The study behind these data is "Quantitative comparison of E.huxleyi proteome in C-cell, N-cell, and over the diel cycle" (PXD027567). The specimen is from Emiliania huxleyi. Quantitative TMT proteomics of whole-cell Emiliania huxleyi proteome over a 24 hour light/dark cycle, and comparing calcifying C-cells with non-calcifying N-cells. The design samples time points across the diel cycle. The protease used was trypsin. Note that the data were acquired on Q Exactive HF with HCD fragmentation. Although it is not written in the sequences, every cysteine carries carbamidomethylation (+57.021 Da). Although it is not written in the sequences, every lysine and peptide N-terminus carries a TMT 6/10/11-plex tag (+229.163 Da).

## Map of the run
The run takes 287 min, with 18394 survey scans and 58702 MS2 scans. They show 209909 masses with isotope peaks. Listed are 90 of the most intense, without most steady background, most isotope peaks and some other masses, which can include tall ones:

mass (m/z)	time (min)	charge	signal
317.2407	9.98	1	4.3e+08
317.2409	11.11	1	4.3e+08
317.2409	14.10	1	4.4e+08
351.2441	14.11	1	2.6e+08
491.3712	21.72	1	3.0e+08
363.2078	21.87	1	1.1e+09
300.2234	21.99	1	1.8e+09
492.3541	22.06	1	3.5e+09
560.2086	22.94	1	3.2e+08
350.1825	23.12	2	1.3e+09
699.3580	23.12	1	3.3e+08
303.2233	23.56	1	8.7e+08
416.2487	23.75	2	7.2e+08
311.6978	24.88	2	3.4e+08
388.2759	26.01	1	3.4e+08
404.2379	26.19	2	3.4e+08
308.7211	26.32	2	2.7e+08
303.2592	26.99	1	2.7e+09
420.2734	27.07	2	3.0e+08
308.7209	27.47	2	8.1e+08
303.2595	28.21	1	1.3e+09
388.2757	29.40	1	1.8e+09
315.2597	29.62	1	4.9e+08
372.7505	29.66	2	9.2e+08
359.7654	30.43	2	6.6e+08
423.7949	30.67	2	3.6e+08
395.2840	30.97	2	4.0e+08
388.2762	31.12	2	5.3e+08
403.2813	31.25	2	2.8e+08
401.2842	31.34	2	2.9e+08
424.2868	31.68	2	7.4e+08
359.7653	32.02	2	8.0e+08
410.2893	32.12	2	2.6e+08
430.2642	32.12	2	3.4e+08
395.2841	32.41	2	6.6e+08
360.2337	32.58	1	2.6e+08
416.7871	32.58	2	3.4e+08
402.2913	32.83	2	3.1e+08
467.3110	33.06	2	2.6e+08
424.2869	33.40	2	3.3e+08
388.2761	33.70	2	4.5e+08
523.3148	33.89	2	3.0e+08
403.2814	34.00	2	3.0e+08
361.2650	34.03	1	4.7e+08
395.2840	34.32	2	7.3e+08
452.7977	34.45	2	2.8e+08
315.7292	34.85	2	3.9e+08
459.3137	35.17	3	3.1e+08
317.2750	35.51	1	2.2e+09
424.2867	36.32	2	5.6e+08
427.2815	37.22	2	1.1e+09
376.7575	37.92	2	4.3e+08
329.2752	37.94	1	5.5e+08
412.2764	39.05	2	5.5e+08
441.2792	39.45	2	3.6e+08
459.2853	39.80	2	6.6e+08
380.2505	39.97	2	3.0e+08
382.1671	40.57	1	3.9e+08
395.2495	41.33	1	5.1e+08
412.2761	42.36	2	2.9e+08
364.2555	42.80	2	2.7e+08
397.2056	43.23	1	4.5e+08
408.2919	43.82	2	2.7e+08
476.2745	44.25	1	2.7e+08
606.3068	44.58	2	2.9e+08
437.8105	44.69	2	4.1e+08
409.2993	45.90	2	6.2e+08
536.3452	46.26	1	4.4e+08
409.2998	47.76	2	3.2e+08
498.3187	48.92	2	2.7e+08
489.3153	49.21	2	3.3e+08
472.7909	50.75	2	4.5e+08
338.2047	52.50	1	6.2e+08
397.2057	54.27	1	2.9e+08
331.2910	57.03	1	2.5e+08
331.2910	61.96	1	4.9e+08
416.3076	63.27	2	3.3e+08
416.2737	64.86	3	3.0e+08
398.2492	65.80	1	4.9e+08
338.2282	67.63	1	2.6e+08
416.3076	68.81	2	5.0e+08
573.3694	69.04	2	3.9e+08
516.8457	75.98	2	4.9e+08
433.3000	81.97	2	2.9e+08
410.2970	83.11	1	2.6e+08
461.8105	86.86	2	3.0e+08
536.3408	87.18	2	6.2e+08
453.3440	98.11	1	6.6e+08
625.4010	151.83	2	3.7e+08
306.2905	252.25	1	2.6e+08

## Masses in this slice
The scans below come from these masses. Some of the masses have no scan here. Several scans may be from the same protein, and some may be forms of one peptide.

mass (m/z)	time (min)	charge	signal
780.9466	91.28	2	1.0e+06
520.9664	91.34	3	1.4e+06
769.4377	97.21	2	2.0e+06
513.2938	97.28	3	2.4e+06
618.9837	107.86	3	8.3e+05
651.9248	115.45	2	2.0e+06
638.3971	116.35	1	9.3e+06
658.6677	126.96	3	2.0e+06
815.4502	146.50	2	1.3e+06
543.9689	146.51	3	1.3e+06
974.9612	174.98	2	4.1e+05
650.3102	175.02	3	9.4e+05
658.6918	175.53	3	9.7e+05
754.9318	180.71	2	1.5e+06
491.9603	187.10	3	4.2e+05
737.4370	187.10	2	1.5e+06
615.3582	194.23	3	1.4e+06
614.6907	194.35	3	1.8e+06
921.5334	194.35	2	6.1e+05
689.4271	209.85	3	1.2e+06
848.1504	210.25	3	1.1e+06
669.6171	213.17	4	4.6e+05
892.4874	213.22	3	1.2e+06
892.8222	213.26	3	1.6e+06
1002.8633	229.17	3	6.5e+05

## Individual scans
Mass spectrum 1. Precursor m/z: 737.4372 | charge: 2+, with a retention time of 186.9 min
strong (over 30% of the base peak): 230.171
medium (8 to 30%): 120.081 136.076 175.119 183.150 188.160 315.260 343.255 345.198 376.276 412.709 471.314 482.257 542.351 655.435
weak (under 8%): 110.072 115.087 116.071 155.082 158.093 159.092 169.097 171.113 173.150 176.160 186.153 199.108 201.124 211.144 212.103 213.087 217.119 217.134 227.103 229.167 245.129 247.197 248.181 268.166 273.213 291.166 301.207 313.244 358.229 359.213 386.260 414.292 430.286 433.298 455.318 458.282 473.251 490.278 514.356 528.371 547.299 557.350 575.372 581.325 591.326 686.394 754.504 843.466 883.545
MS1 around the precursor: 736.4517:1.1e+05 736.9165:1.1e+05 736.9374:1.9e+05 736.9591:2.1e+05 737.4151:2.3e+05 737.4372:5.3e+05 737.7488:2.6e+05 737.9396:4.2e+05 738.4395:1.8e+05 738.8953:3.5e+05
Peak assignments: 175.119 is y1, 490.278 is y4, 591.326 is y5, 343.255 is b1, 471.314 is b2, 542.351 is b3, 655.435 is b4, 754.504 is b5, 883.545 is b6, 158.093 is y1-NH3, 473.251 is y4-NH3, 315.260 is a1, 514.356 is a3, 120.081 is F immonium, 230.171 is tag ion
Proposed sequence: LQALVETPFAR
Conf.: 0.99

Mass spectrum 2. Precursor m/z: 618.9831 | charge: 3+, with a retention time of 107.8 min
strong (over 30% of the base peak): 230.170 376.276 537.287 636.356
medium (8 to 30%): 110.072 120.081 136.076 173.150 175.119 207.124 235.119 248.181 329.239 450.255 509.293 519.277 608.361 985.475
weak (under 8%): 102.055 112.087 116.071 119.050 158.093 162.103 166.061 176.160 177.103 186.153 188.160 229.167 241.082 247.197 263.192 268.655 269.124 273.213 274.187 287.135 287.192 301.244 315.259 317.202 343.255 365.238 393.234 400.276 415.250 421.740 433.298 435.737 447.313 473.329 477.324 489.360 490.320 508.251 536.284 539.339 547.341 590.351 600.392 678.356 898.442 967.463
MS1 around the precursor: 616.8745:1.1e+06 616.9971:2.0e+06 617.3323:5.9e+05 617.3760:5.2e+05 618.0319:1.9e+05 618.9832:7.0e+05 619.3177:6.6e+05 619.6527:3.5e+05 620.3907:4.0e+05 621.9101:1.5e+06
Peak assignments: 175.119 is y1, 508.251 is y4, 678.356 is y6, 898.442 is y8, 985.475 is y9, 393.234 is b1, 450.255 is b2, 537.287 is b3, 636.356 is b4, 435.737 is b6 2+, 158.093 is y1-NH3, 287.135 is y2-NH3, 967.463 is y9-H2O, 519.277 is b3-H2O, 365.238 is a1, 509.293 is a3, 608.361 is a4, 207.124 is internal PH-CO, 235.119 is internal PH, 102.055 is E immonium, 110.072 is H immonium, 112.087 is R-NH3 immonium, 120.081 is F immonium, 136.076 is Y immonium, 230.170 is tag ion
Proposed sequence: YGSVPHSGYGLGFER
Conf.: 0.99

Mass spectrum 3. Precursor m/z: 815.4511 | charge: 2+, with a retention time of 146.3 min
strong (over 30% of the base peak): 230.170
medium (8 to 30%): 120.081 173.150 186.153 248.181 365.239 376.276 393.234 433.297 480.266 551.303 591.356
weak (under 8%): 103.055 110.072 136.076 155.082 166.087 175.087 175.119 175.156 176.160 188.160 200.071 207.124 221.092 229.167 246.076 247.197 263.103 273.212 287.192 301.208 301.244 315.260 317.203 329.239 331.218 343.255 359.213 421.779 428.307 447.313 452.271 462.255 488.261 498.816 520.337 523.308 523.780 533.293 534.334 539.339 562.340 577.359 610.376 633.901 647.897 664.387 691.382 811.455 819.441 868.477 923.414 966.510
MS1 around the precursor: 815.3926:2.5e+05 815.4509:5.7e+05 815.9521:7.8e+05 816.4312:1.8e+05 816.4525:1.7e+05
Peak assignments: 376.276 is y1, 433.297 is y2, 562.340 is y3, 691.382 is y4, 819.441 is y6, 966.510 is y7, 393.234 is b1, 480.266 is b2, 551.303 is b3, 664.387 is b4, 811.455 is b5, 868.477 is b6, 462.255 is b2-H2O, 533.293 is b3-H2O, 365.239 is a1, 452.271 is a2, 523.308 is a3, 120.081 is F immonium, 136.076 is Y immonium, 230.170 is tag ion
Proposed sequence: YSALFGAEEGK
Conf.: 0.99

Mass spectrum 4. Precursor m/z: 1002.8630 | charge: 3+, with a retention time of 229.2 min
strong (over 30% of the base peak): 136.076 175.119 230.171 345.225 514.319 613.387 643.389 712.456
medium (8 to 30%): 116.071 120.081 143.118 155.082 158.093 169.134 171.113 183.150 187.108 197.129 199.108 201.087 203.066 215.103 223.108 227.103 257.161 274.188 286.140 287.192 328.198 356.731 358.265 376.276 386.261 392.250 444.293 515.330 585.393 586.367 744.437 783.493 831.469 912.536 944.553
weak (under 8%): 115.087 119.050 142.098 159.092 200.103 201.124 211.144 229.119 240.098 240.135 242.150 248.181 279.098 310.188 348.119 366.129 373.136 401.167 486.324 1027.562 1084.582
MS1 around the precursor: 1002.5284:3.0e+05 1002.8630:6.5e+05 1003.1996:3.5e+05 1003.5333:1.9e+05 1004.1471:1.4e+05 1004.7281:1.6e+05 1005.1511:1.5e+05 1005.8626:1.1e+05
Peak assignments: 175.119 is y1, 274.188 is y2, 345.225 is y3, 444.293 is y4, 515.330 is y5, 586.367 is y6, 643.389 is y7, 744.437 is y8, 831.469 is y9, 944.553 is y10, 287.192 is b1, 386.261 is b2, 514.319 is b3, 613.387 is b4, 712.456 is b5, 783.493 is b6, 912.536 is b7, 1027.562 is b8, 1084.582 is b9, 158.093 is y1-NH3, 257.161 is y2-NH3, 328.198 is y3-NH3, 358.265 is a2, 486.324 is a3, 585.393 is a4, 143.118 is internal VA-CO, 171.113 is internal VA, 187.108 is internal DV-CO, 200.103 is internal GAA, 201.087 is internal AE, 201.124 is internal LS, 203.066 is internal DS, 215.103 is internal DV, 229.119 is internal LD, 242.150 is internal AAV, 279.098 is internal YD, 286.140 is internal DGL, 348.119 is internal DSY-H2O, 366.129 is internal DSY, 373.136 is internal AEDG, 401.167 is internal DGLD, 136.076 is Y immonium, 230.171 is tag ion
Proposed sequence: GVQVVAEDGLDSYDVVDALSTGAAVAVR via the M+1 peak
Conf.: 0.99

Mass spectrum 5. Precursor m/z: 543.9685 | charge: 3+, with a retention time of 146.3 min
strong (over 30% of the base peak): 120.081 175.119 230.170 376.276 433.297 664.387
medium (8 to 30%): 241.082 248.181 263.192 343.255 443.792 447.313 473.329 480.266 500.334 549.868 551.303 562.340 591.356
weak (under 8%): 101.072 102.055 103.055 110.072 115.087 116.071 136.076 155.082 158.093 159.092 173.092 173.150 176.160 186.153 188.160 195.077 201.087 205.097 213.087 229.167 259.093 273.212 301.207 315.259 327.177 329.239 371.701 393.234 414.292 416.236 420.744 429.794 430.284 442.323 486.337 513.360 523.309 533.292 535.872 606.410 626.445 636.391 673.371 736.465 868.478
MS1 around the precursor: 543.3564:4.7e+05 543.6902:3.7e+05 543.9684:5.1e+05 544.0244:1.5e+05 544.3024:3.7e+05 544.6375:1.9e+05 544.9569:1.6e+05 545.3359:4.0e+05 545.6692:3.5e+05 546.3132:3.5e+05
Same neutral mass as scan 3, at another charge and at about the same time. Recurring here: scan 3's b1, b2, b3, b4, b6, y1, y2 and y3.
Peak assignments: 376.276 is y1, 433.297 is y2, 562.340 is y3, 393.234 is b1, 480.266 is b2, 551.303 is b3, 664.387 is b4, 868.478 is b6, 673.371 is y4-H2O, 533.292 is b3-H2O, 523.309 is a3, 636.391 is a4, 102.055 is E immonium, 120.081 is F immonium, 136.076 is Y immonium, 230.170 is tag ion
Proposed sequence: YSALFGAEEGK
Conf.: 0.99

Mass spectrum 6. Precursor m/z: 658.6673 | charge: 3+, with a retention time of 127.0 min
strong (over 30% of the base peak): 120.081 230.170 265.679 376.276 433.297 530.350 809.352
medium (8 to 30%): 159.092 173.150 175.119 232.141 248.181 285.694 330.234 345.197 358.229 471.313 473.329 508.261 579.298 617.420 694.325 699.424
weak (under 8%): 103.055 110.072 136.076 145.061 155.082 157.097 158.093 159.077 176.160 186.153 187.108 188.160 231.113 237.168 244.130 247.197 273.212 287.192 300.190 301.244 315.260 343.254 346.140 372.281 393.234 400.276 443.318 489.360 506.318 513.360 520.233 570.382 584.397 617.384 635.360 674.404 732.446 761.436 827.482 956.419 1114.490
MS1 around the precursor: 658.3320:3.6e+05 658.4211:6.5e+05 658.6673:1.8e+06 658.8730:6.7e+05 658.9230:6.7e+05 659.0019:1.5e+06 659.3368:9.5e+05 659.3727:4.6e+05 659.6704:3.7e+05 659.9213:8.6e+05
Peak assignments: 376.276 is y1, 433.297 is y2, 530.350 is y3, 265.679 is y3 2+, 617.384 is y4, 674.404 is y5, 761.436 is y6, 345.197 is b1, 508.261 is b2, 579.298 is b3, 694.325 is b4, 809.352 is b5, 956.419 is b6, 1114.490 is b8, 300.190 is y4-H2O 2+, 145.061 is internal SG, 155.082 is internal PG, 157.097 is internal GV, 159.077 is internal TG, 187.108 is internal VS, 244.130 is internal GVS, 120.081 is F immonium, 136.076 is Y immonium, 230.170 is tag ion
Proposed sequence: DYADDFTGVSGSPGK
Conf.: 0.99

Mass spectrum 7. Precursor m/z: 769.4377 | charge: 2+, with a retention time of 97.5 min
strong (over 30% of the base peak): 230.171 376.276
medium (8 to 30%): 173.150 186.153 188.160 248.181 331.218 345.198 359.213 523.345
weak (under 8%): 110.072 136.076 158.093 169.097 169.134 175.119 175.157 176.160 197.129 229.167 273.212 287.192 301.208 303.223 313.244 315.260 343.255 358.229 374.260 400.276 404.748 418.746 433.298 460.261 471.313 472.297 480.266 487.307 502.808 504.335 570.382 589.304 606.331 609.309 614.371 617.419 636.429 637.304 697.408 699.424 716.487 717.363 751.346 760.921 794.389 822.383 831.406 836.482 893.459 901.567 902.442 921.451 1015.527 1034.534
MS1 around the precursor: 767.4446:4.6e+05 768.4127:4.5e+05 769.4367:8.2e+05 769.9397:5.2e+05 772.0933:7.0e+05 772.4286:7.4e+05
Peak assignments: 376.276 is y1, 504.335 is y2, 617.419 is y3, 716.487 is y4, 901.567 is y6, 345.198 is b1, 637.304 is b3, 751.346 is b4, 822.383 is b5, 921.451 is b6, 1034.534 is b7, 487.307 is y2-NH3, 480.266 is a2, 609.309 is a3, 794.389 is a5, 893.459 is a6, 760.921 is prec-NH3 2+, 136.076 is Y immonium, 230.171 is tag ion
Proposed sequence: DYENAVIQK
Conf.: 0.95

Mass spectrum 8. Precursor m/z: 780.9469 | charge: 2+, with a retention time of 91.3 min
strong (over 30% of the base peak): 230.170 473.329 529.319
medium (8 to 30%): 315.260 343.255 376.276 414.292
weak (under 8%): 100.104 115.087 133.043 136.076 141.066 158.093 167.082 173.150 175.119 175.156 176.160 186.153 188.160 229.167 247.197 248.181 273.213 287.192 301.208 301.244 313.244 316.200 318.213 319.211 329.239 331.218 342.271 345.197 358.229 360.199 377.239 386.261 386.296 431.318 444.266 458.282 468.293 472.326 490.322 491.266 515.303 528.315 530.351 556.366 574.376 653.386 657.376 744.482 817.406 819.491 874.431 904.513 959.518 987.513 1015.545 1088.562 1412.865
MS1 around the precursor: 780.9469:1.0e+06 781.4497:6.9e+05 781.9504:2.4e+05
Peak assignments: 376.276 is y1, 473.329 is y2, 574.376 is y3, 744.482 is y5, 904.513 is y6, 343.255 is b1, 414.292 is b2, 529.319 is b3, 657.376 is b4, 817.406 is b5, 874.431 is b6, 987.513 is b7, 1088.562 is b8, 556.366 is y3-H2O, 1015.545 is y7-NH3, 315.260 is a1, 386.296 is a2, 959.518 is a7, 133.043 is C(cam) immonium, 230.170 is tag ion
Proposed sequence: IADQCGLTPK
Conf.: 0.99

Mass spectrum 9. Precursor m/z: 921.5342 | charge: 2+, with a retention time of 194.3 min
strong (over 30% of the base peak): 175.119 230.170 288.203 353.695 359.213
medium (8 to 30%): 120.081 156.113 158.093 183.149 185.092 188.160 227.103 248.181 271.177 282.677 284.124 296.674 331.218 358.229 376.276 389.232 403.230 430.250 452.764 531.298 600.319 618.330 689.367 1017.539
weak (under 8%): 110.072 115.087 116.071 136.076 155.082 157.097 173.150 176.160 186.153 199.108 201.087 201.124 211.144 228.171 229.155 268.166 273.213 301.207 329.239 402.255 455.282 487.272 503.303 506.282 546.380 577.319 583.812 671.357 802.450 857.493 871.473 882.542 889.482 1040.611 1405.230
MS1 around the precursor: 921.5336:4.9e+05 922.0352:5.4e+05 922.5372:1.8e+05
Peak assignments: 175.119 is y1, 288.203 is y2, 403.230 is y3, 882.542 is y8, 1040.611 is y10, 359.213 is b1, 430.250 is b2, 531.298 is b3, 618.330 is b4, 689.367 is b5, 802.450 is b6, 889.482 is b7, 1017.539 is b9, 158.093 is y1-NH3, 271.177 is y2-NH3, 600.319 is b4-H2O, 671.357 is b5-H2O, 871.473 is b7-H2O, 331.218 is a1, 402.255 is a2, 503.303 is a3, 155.082 is internal GP, 183.149 is internal PL-CO, 201.124 is internal LS, 211.144 is internal PL, 268.166 is internal GPL, 230.170 is tag ion
Proposed sequence: EATSALSAGPLLVDLR
Conf.: 0.99

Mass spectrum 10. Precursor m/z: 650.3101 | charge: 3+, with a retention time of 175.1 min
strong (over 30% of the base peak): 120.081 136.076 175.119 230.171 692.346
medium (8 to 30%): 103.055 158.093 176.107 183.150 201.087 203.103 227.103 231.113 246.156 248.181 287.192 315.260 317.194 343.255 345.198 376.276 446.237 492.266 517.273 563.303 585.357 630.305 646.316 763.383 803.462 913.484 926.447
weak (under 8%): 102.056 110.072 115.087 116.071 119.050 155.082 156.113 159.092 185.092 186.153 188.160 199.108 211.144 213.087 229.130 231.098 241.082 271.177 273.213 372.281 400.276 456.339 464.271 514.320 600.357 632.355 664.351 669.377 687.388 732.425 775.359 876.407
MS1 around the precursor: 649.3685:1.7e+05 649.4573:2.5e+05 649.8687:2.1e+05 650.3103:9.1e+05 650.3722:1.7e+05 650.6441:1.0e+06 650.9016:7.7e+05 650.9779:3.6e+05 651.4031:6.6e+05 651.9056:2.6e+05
Peak assignments: 175.119 is y1, 246.156 is y2, 317.194 is y3, 446.237 is y4, 517.273 is y5, 646.316 is y6, 775.359 is y7, 876.407 is y8, 345.198 is b1, 492.266 is b2, 563.303 is b3, 692.346 is b4, 763.383 is b5, 926.447 is b6, 158.093 is y1-NH3, 229.130 is y2-NH3, 464.271 is a2, 664.351 is a4, 201.087 is internal AE, 203.103 is internal TE-CO, 213.087 is internal TE-H2O, 231.098 is internal TE, 102.056 is E immonium, 120.081 is F immonium, 136.076 is Y immonium, 230.171 is tag ion
Proposed sequence: DFAEAYFTEEAEAAR
Conf.: 0.99
Looks chimeric with: GINAFAPILR [z=2] - 400.276 is b2, 514.320 is b3, 585.357 is b4, 732.425 is b5, 803.462 is b6

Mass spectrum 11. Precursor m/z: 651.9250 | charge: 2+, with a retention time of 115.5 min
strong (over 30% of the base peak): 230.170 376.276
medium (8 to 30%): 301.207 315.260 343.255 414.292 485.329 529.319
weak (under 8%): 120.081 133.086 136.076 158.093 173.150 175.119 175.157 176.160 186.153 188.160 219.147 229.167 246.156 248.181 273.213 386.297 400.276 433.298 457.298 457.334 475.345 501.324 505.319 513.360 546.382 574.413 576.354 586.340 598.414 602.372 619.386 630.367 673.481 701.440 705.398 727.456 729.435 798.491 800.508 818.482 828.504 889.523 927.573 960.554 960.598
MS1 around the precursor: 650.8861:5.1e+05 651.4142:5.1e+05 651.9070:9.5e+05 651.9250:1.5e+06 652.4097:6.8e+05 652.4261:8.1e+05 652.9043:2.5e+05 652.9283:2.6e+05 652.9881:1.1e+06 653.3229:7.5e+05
Peak assignments: 376.276 is y1, 475.345 is y2, 574.413 is y3, 673.481 is y4, 960.598 is y7, 343.255 is b1, 400.276 is b2, 529.319 is b3, 630.367 is b4, 729.435 is b5, 828.504 is b6, 927.573 is b7, 457.334 is y2-H2O, 315.260 is a1, 501.324 is a3, 602.372 is a4, 701.440 is a5, 800.508 is a6, 230.170 is tag ion
Proposed sequence: LGETVVVK
Conf.: 0.99

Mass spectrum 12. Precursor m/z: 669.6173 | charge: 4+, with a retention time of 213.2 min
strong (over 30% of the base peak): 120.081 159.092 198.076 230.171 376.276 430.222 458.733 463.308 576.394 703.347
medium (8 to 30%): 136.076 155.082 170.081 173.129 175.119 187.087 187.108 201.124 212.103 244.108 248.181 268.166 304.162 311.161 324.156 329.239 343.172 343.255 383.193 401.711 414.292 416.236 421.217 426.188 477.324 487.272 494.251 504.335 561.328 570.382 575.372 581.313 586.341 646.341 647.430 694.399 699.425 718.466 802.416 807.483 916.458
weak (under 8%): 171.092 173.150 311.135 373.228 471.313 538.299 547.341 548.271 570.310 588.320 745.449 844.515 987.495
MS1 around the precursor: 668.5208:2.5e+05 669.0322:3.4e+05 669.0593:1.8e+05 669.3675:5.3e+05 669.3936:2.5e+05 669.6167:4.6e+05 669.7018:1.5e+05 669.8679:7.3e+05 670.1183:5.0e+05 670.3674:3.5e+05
Peak assignments: 376.276 is y1, 463.308 is y2, 576.394 is y3, 647.430 is y4, 718.466 is y5, 416.236 is b2, 487.272 is b3, 588.320 is b4, 703.347 is b5, 802.416 is b6, 916.458 is b8, 987.495 is b9, 570.310 is b4-H2O, 159.092 is W immonium, 230.171 is tag ion
Proposed sequence: DAATDVGGAASIVTGWQQAALSK
Conf.: 0.99

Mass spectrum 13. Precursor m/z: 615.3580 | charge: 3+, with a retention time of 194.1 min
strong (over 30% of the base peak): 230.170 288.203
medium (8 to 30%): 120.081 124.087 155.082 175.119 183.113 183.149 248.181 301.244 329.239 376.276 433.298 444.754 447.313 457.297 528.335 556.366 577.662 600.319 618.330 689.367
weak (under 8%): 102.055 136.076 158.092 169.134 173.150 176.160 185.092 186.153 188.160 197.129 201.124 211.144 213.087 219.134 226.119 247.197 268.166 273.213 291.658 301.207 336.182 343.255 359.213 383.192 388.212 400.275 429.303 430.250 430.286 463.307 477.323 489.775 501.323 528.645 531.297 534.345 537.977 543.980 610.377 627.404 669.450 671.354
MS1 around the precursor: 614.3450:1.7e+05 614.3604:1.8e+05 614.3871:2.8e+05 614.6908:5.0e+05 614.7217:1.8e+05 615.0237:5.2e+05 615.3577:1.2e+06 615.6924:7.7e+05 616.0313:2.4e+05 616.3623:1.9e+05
Peak assignments: 175.119 is y1, 288.203 is y2, 359.213 is b1, 430.250 is b2, 531.297 is b3, 618.330 is b4, 689.367 is b5, 158.092 is y1-NH3, 600.319 is b4-H2O, 671.354 is b5-H2O, 226.119 is internal AGP, 268.166 is internal GPL, 102.055 is E immonium, 230.170 is tag ion
Proposed sequence: EATSALSAGPLLVDLR via the M+2 peak
Conf.: 0.85

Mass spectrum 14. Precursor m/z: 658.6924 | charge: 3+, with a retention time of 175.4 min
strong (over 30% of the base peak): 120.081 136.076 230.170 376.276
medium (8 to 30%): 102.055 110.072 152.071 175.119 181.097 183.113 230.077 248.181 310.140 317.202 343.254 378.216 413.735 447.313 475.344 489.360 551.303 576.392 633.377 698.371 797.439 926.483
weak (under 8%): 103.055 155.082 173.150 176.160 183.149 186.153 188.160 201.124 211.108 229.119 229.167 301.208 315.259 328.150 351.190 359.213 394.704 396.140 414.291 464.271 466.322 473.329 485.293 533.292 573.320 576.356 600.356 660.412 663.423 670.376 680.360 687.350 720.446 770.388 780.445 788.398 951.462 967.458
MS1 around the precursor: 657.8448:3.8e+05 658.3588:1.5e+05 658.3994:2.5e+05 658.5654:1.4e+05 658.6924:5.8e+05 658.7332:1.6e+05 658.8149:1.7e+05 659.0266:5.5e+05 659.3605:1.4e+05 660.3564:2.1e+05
Peak assignments: 376.276 is y1, 489.360 is y2, 576.392 is y3, 663.423 is y4, 720.446 is y5, 317.202 is b1, 464.271 is b2, 551.303 is b3, 698.371 is b4, 797.439 is b5, 926.483 is b6, 533.292 is b3-H2O, 680.360 is b4-H2O, 670.376 is a4, 102.055 is E immonium, 120.081 is F immonium, 230.170 is tag ion
Proposed sequence: SFSFVEVNDGSSLK
Conf.: 0.99

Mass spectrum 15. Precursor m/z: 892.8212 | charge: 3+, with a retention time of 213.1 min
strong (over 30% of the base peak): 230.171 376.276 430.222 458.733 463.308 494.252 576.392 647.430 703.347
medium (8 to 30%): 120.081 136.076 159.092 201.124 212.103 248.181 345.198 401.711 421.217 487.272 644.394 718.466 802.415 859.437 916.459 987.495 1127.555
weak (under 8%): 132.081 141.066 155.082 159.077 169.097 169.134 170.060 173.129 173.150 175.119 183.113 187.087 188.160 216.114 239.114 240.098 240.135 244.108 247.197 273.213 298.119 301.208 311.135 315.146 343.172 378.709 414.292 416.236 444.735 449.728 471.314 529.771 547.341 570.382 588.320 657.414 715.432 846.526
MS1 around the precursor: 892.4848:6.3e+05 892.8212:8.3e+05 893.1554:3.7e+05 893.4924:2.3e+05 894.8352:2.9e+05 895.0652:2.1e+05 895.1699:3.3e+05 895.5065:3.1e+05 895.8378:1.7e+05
Peak assignments: 376.276 is y1, 463.308 is y2, 576.392 is y3, 647.430 is y4, 718.466 is y5, 846.526 is y6, 345.198 is b1, 416.236 is b2, 487.272 is b3, 588.320 is b4, 703.347 is b5, 802.415 is b6, 859.437 is b7, 916.459 is b8, 987.495 is b9, 1127.555 is b11-H2O, 141.066 is internal AS-H2O, 159.077 is internal AS, 173.129 is internal SI-CO, 183.113 is internal SI-H2O, 201.124 is internal SI, 216.114 is internal GW-CO, 244.108 is internal GW, 315.146 is internal WQ, 159.092 is W immonium, 230.171 is tag ion
Proposed sequence: DAATDVGGAASIVTGWQQAALSK via the M+1 peak
Conf.: 0.99

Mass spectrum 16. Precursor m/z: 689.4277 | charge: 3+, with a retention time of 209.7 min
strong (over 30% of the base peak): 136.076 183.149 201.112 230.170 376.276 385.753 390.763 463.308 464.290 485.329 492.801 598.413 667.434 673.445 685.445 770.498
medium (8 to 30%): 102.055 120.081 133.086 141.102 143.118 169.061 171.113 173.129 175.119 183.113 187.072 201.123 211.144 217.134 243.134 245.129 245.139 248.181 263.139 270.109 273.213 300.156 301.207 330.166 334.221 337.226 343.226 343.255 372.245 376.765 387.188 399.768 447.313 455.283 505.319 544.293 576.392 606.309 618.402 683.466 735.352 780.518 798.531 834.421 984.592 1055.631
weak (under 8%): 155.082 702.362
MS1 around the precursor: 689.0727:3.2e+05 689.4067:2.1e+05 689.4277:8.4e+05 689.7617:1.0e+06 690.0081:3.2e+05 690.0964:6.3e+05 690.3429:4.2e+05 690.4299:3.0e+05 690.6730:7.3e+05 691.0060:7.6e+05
Peak assignments: 376.276 is y1, 463.308 is y2, 576.392 is y3, 673.445 is y4, 337.226 is y4 2+, 770.498 is y5, 385.753 is y5 2+, 301.207 is b1, 372.245 is b2, 485.329 is b3, 598.413 is b4, 685.445 is b5, 798.531 is b6, 984.592 is b8, 1055.631 is b9, 667.434 is b5-H2O, 780.518 is b6-H2O, 273.213 is a1, 143.118 is internal AV-CO, 169.061 is internal EG-H2O, 171.113 is internal AV, 173.129 is internal LS-CO, 183.113 is internal LS-H2O, 183.149 is internal PL-CO, 187.072 is internal EG, 201.123 is internal LS, 211.144 is internal PL, 243.134 is internal IE, 300.156 is internal IEG, 330.166 is internal SIE, 387.188 is internal SIEG, 102.055 is E immonium, 230.170 is tag ion
Proposed sequence: AALLSIEGAVAAPPLSK
Conf.: 0.99

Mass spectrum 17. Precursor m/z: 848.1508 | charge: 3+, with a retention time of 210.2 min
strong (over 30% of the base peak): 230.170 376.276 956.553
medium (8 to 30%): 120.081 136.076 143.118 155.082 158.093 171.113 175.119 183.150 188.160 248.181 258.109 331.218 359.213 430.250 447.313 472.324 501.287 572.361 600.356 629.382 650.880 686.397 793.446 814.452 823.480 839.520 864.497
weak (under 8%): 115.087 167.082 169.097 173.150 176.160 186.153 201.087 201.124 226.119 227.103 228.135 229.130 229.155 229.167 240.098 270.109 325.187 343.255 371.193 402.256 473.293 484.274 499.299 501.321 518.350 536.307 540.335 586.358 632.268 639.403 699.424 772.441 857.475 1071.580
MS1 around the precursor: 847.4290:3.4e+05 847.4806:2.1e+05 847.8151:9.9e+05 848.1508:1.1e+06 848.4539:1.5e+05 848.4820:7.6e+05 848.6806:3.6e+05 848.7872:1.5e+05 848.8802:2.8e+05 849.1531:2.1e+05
Peak assignments: 175.119 is y1, 472.324 is y4, 956.553 is y9, 1071.580 is y10, 864.497 is y14 2+, 359.213 is b1, 430.250 is b2, 501.287 is b3, 600.356 is b4, 699.424 is b5, 814.452 is b6, 586.358 is b7 2+, 650.880 is b8 2+, 686.397 is b9 2+, 793.446 is b11 2+, 857.475 is b13 2+, 158.093 is y1-NH3, 229.130 is y2-NH3, 331.218 is a1, 402.256 is a2, 473.293 is a3, 572.361 is a4, 143.118 is internal AV-CO, 171.113 is internal AV, 201.087 is internal EA, 228.135 is internal VQ, 240.098 is internal QE-H2O, 258.109 is internal QE, 371.193 is internal QEL, 484.274 is internal QELL, 230.170 is tag ion
Proposed sequence: EAAVVDKEAVDGAVQELLAR via the M+1 peak
Conf.: 0.99

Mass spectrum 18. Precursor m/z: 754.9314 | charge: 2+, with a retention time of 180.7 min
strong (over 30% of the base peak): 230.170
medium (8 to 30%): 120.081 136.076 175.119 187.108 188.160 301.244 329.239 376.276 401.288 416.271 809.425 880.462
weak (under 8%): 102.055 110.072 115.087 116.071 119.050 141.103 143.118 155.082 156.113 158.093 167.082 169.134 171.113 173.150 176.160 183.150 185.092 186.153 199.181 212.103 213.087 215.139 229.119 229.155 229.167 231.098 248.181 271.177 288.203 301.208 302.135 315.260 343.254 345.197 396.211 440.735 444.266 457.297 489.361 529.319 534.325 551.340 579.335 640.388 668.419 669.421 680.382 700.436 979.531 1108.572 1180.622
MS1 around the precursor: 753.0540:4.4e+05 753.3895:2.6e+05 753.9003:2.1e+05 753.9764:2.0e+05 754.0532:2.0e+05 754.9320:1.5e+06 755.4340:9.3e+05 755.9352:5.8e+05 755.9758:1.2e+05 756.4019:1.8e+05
Peak assignments: 175.119 is y1, 288.203 is y2, 401.288 is y3, 700.436 is y6, 1180.622 is y10, 329.239 is b1, 416.271 is b2, 579.335 is b3, 680.382 is b4, 809.425 is b5, 880.462 is b6, 979.531 is b7, 1108.572 is b8, 158.093 is y1-NH3, 271.177 is y2-NH3, 301.244 is a1, 551.340 is a3, 302.135 is internal TEA, 102.055 is E immonium, 136.076 is Y immonium, 230.170 is tag ion
Proposed sequence: VSYTEAVELLR
Conf.: 0.99

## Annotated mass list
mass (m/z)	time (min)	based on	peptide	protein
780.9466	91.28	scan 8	IADQCGLTPK	Uncharacterized protein (A0A7S3W8Z7)
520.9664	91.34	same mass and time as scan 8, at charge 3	IADQCGLTPK	Uncharacterized protein (A0A7S3W8Z7)
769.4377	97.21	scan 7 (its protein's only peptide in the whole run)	DYENAVIQK	Uncharacterized protein (A0A7S3RK62) (rests on one peptide)
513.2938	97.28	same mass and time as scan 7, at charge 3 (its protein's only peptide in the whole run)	DYENAVIQK	Uncharacterized protein (A0A7S3RK62) (rests on one peptide)
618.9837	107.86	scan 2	YGSVPHSGYGLGFER	asparagine--tRNA ligase (R1EZ10)
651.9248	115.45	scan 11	LGETVVVK	asparagine--tRNA ligase (R1EZ10)
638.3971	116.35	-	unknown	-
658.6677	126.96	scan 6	DYADDFTGVSGSPGK	Uncharacterized protein (A0A7S3W8Z7)
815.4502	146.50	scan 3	YSALFGAEEGK	Uncharacterized protein (A0A7S3W8Z7)
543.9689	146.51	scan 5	YSALFGAEEGK	Uncharacterized protein (A0A7S3W8Z7)
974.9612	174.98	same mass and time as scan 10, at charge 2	DFAEAYFTEEAEAAR	Uncharacterized protein (A0A7S3W8Z7)
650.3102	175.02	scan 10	DFAEAYFTEEAEAAR	Uncharacterized protein (A0A7S3W8Z7)
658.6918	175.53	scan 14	SFSFVEVNDGSSLK	asparagine--tRNA ligase (R1EZ10)
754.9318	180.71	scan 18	VSYTEAVELLR	asparagine--tRNA ligase (R1EZ10)
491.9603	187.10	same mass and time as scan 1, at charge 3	LQALVETPFAR	asparagine--tRNA ligase (R1EZ10)
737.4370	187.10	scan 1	LQALVETPFAR	asparagine--tRNA ligase (R1EZ10)
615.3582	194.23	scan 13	EATSALSAGPLLVDLR via the M+2 peak	Uncharacterized protein (A0A7S3W8Z7)
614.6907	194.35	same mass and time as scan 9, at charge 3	EATSALSAGPLLVDLR	Uncharacterized protein (A0A7S3W8Z7)
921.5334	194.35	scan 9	EATSALSAGPLLVDLR	Uncharacterized protein (A0A7S3W8Z7)
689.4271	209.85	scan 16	AALLSIEGAVAAPPLSK	Uncharacterized protein (A0A7S3W8Z7)
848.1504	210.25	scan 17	EAAVVDKEAVDGAVQELLAR via the M+1 peak	asparagine--tRNA ligase (R1EZ10)
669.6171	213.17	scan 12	DAATDVGGAASIVTGWQQAALSK	Uncharacterized protein (A0A7S3W8Z7)
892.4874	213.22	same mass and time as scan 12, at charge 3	DAATDVGGAASIVTGWQQAALSK	Uncharacterized protein (A0A7S3W8Z7)
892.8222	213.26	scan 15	DAATDVGGAASIVTGWQQAALSK via the M+1 peak	Uncharacterized protein (A0A7S3W8Z7)
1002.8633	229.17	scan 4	GVQVVAEDGLDSYDVVDALSTGAAVAVR via the M+1 peak	asparagine--tRNA ligase (R1EZ10)

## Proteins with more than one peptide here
- Scans 1, 2, 4, 11, 14, 17 and 18: 7 peptides of asparagine--tRNA ligase (EMIHUDRAFT_440609, R1EZ10). These scans cover residues 73-80, 91-132, 275-294, 413-434 and 544-558 of its 584 residues.
- Scans 3, 5, 6, 8, 9, 10, 12, 13, 15 and 16: 7 peptides of Uncharacterized protein (EHUX00137_LOCUS12249, A0A7S3W8Z7). These scans cover residues 53-100, 195-242 and 306-316 of its 335 residues.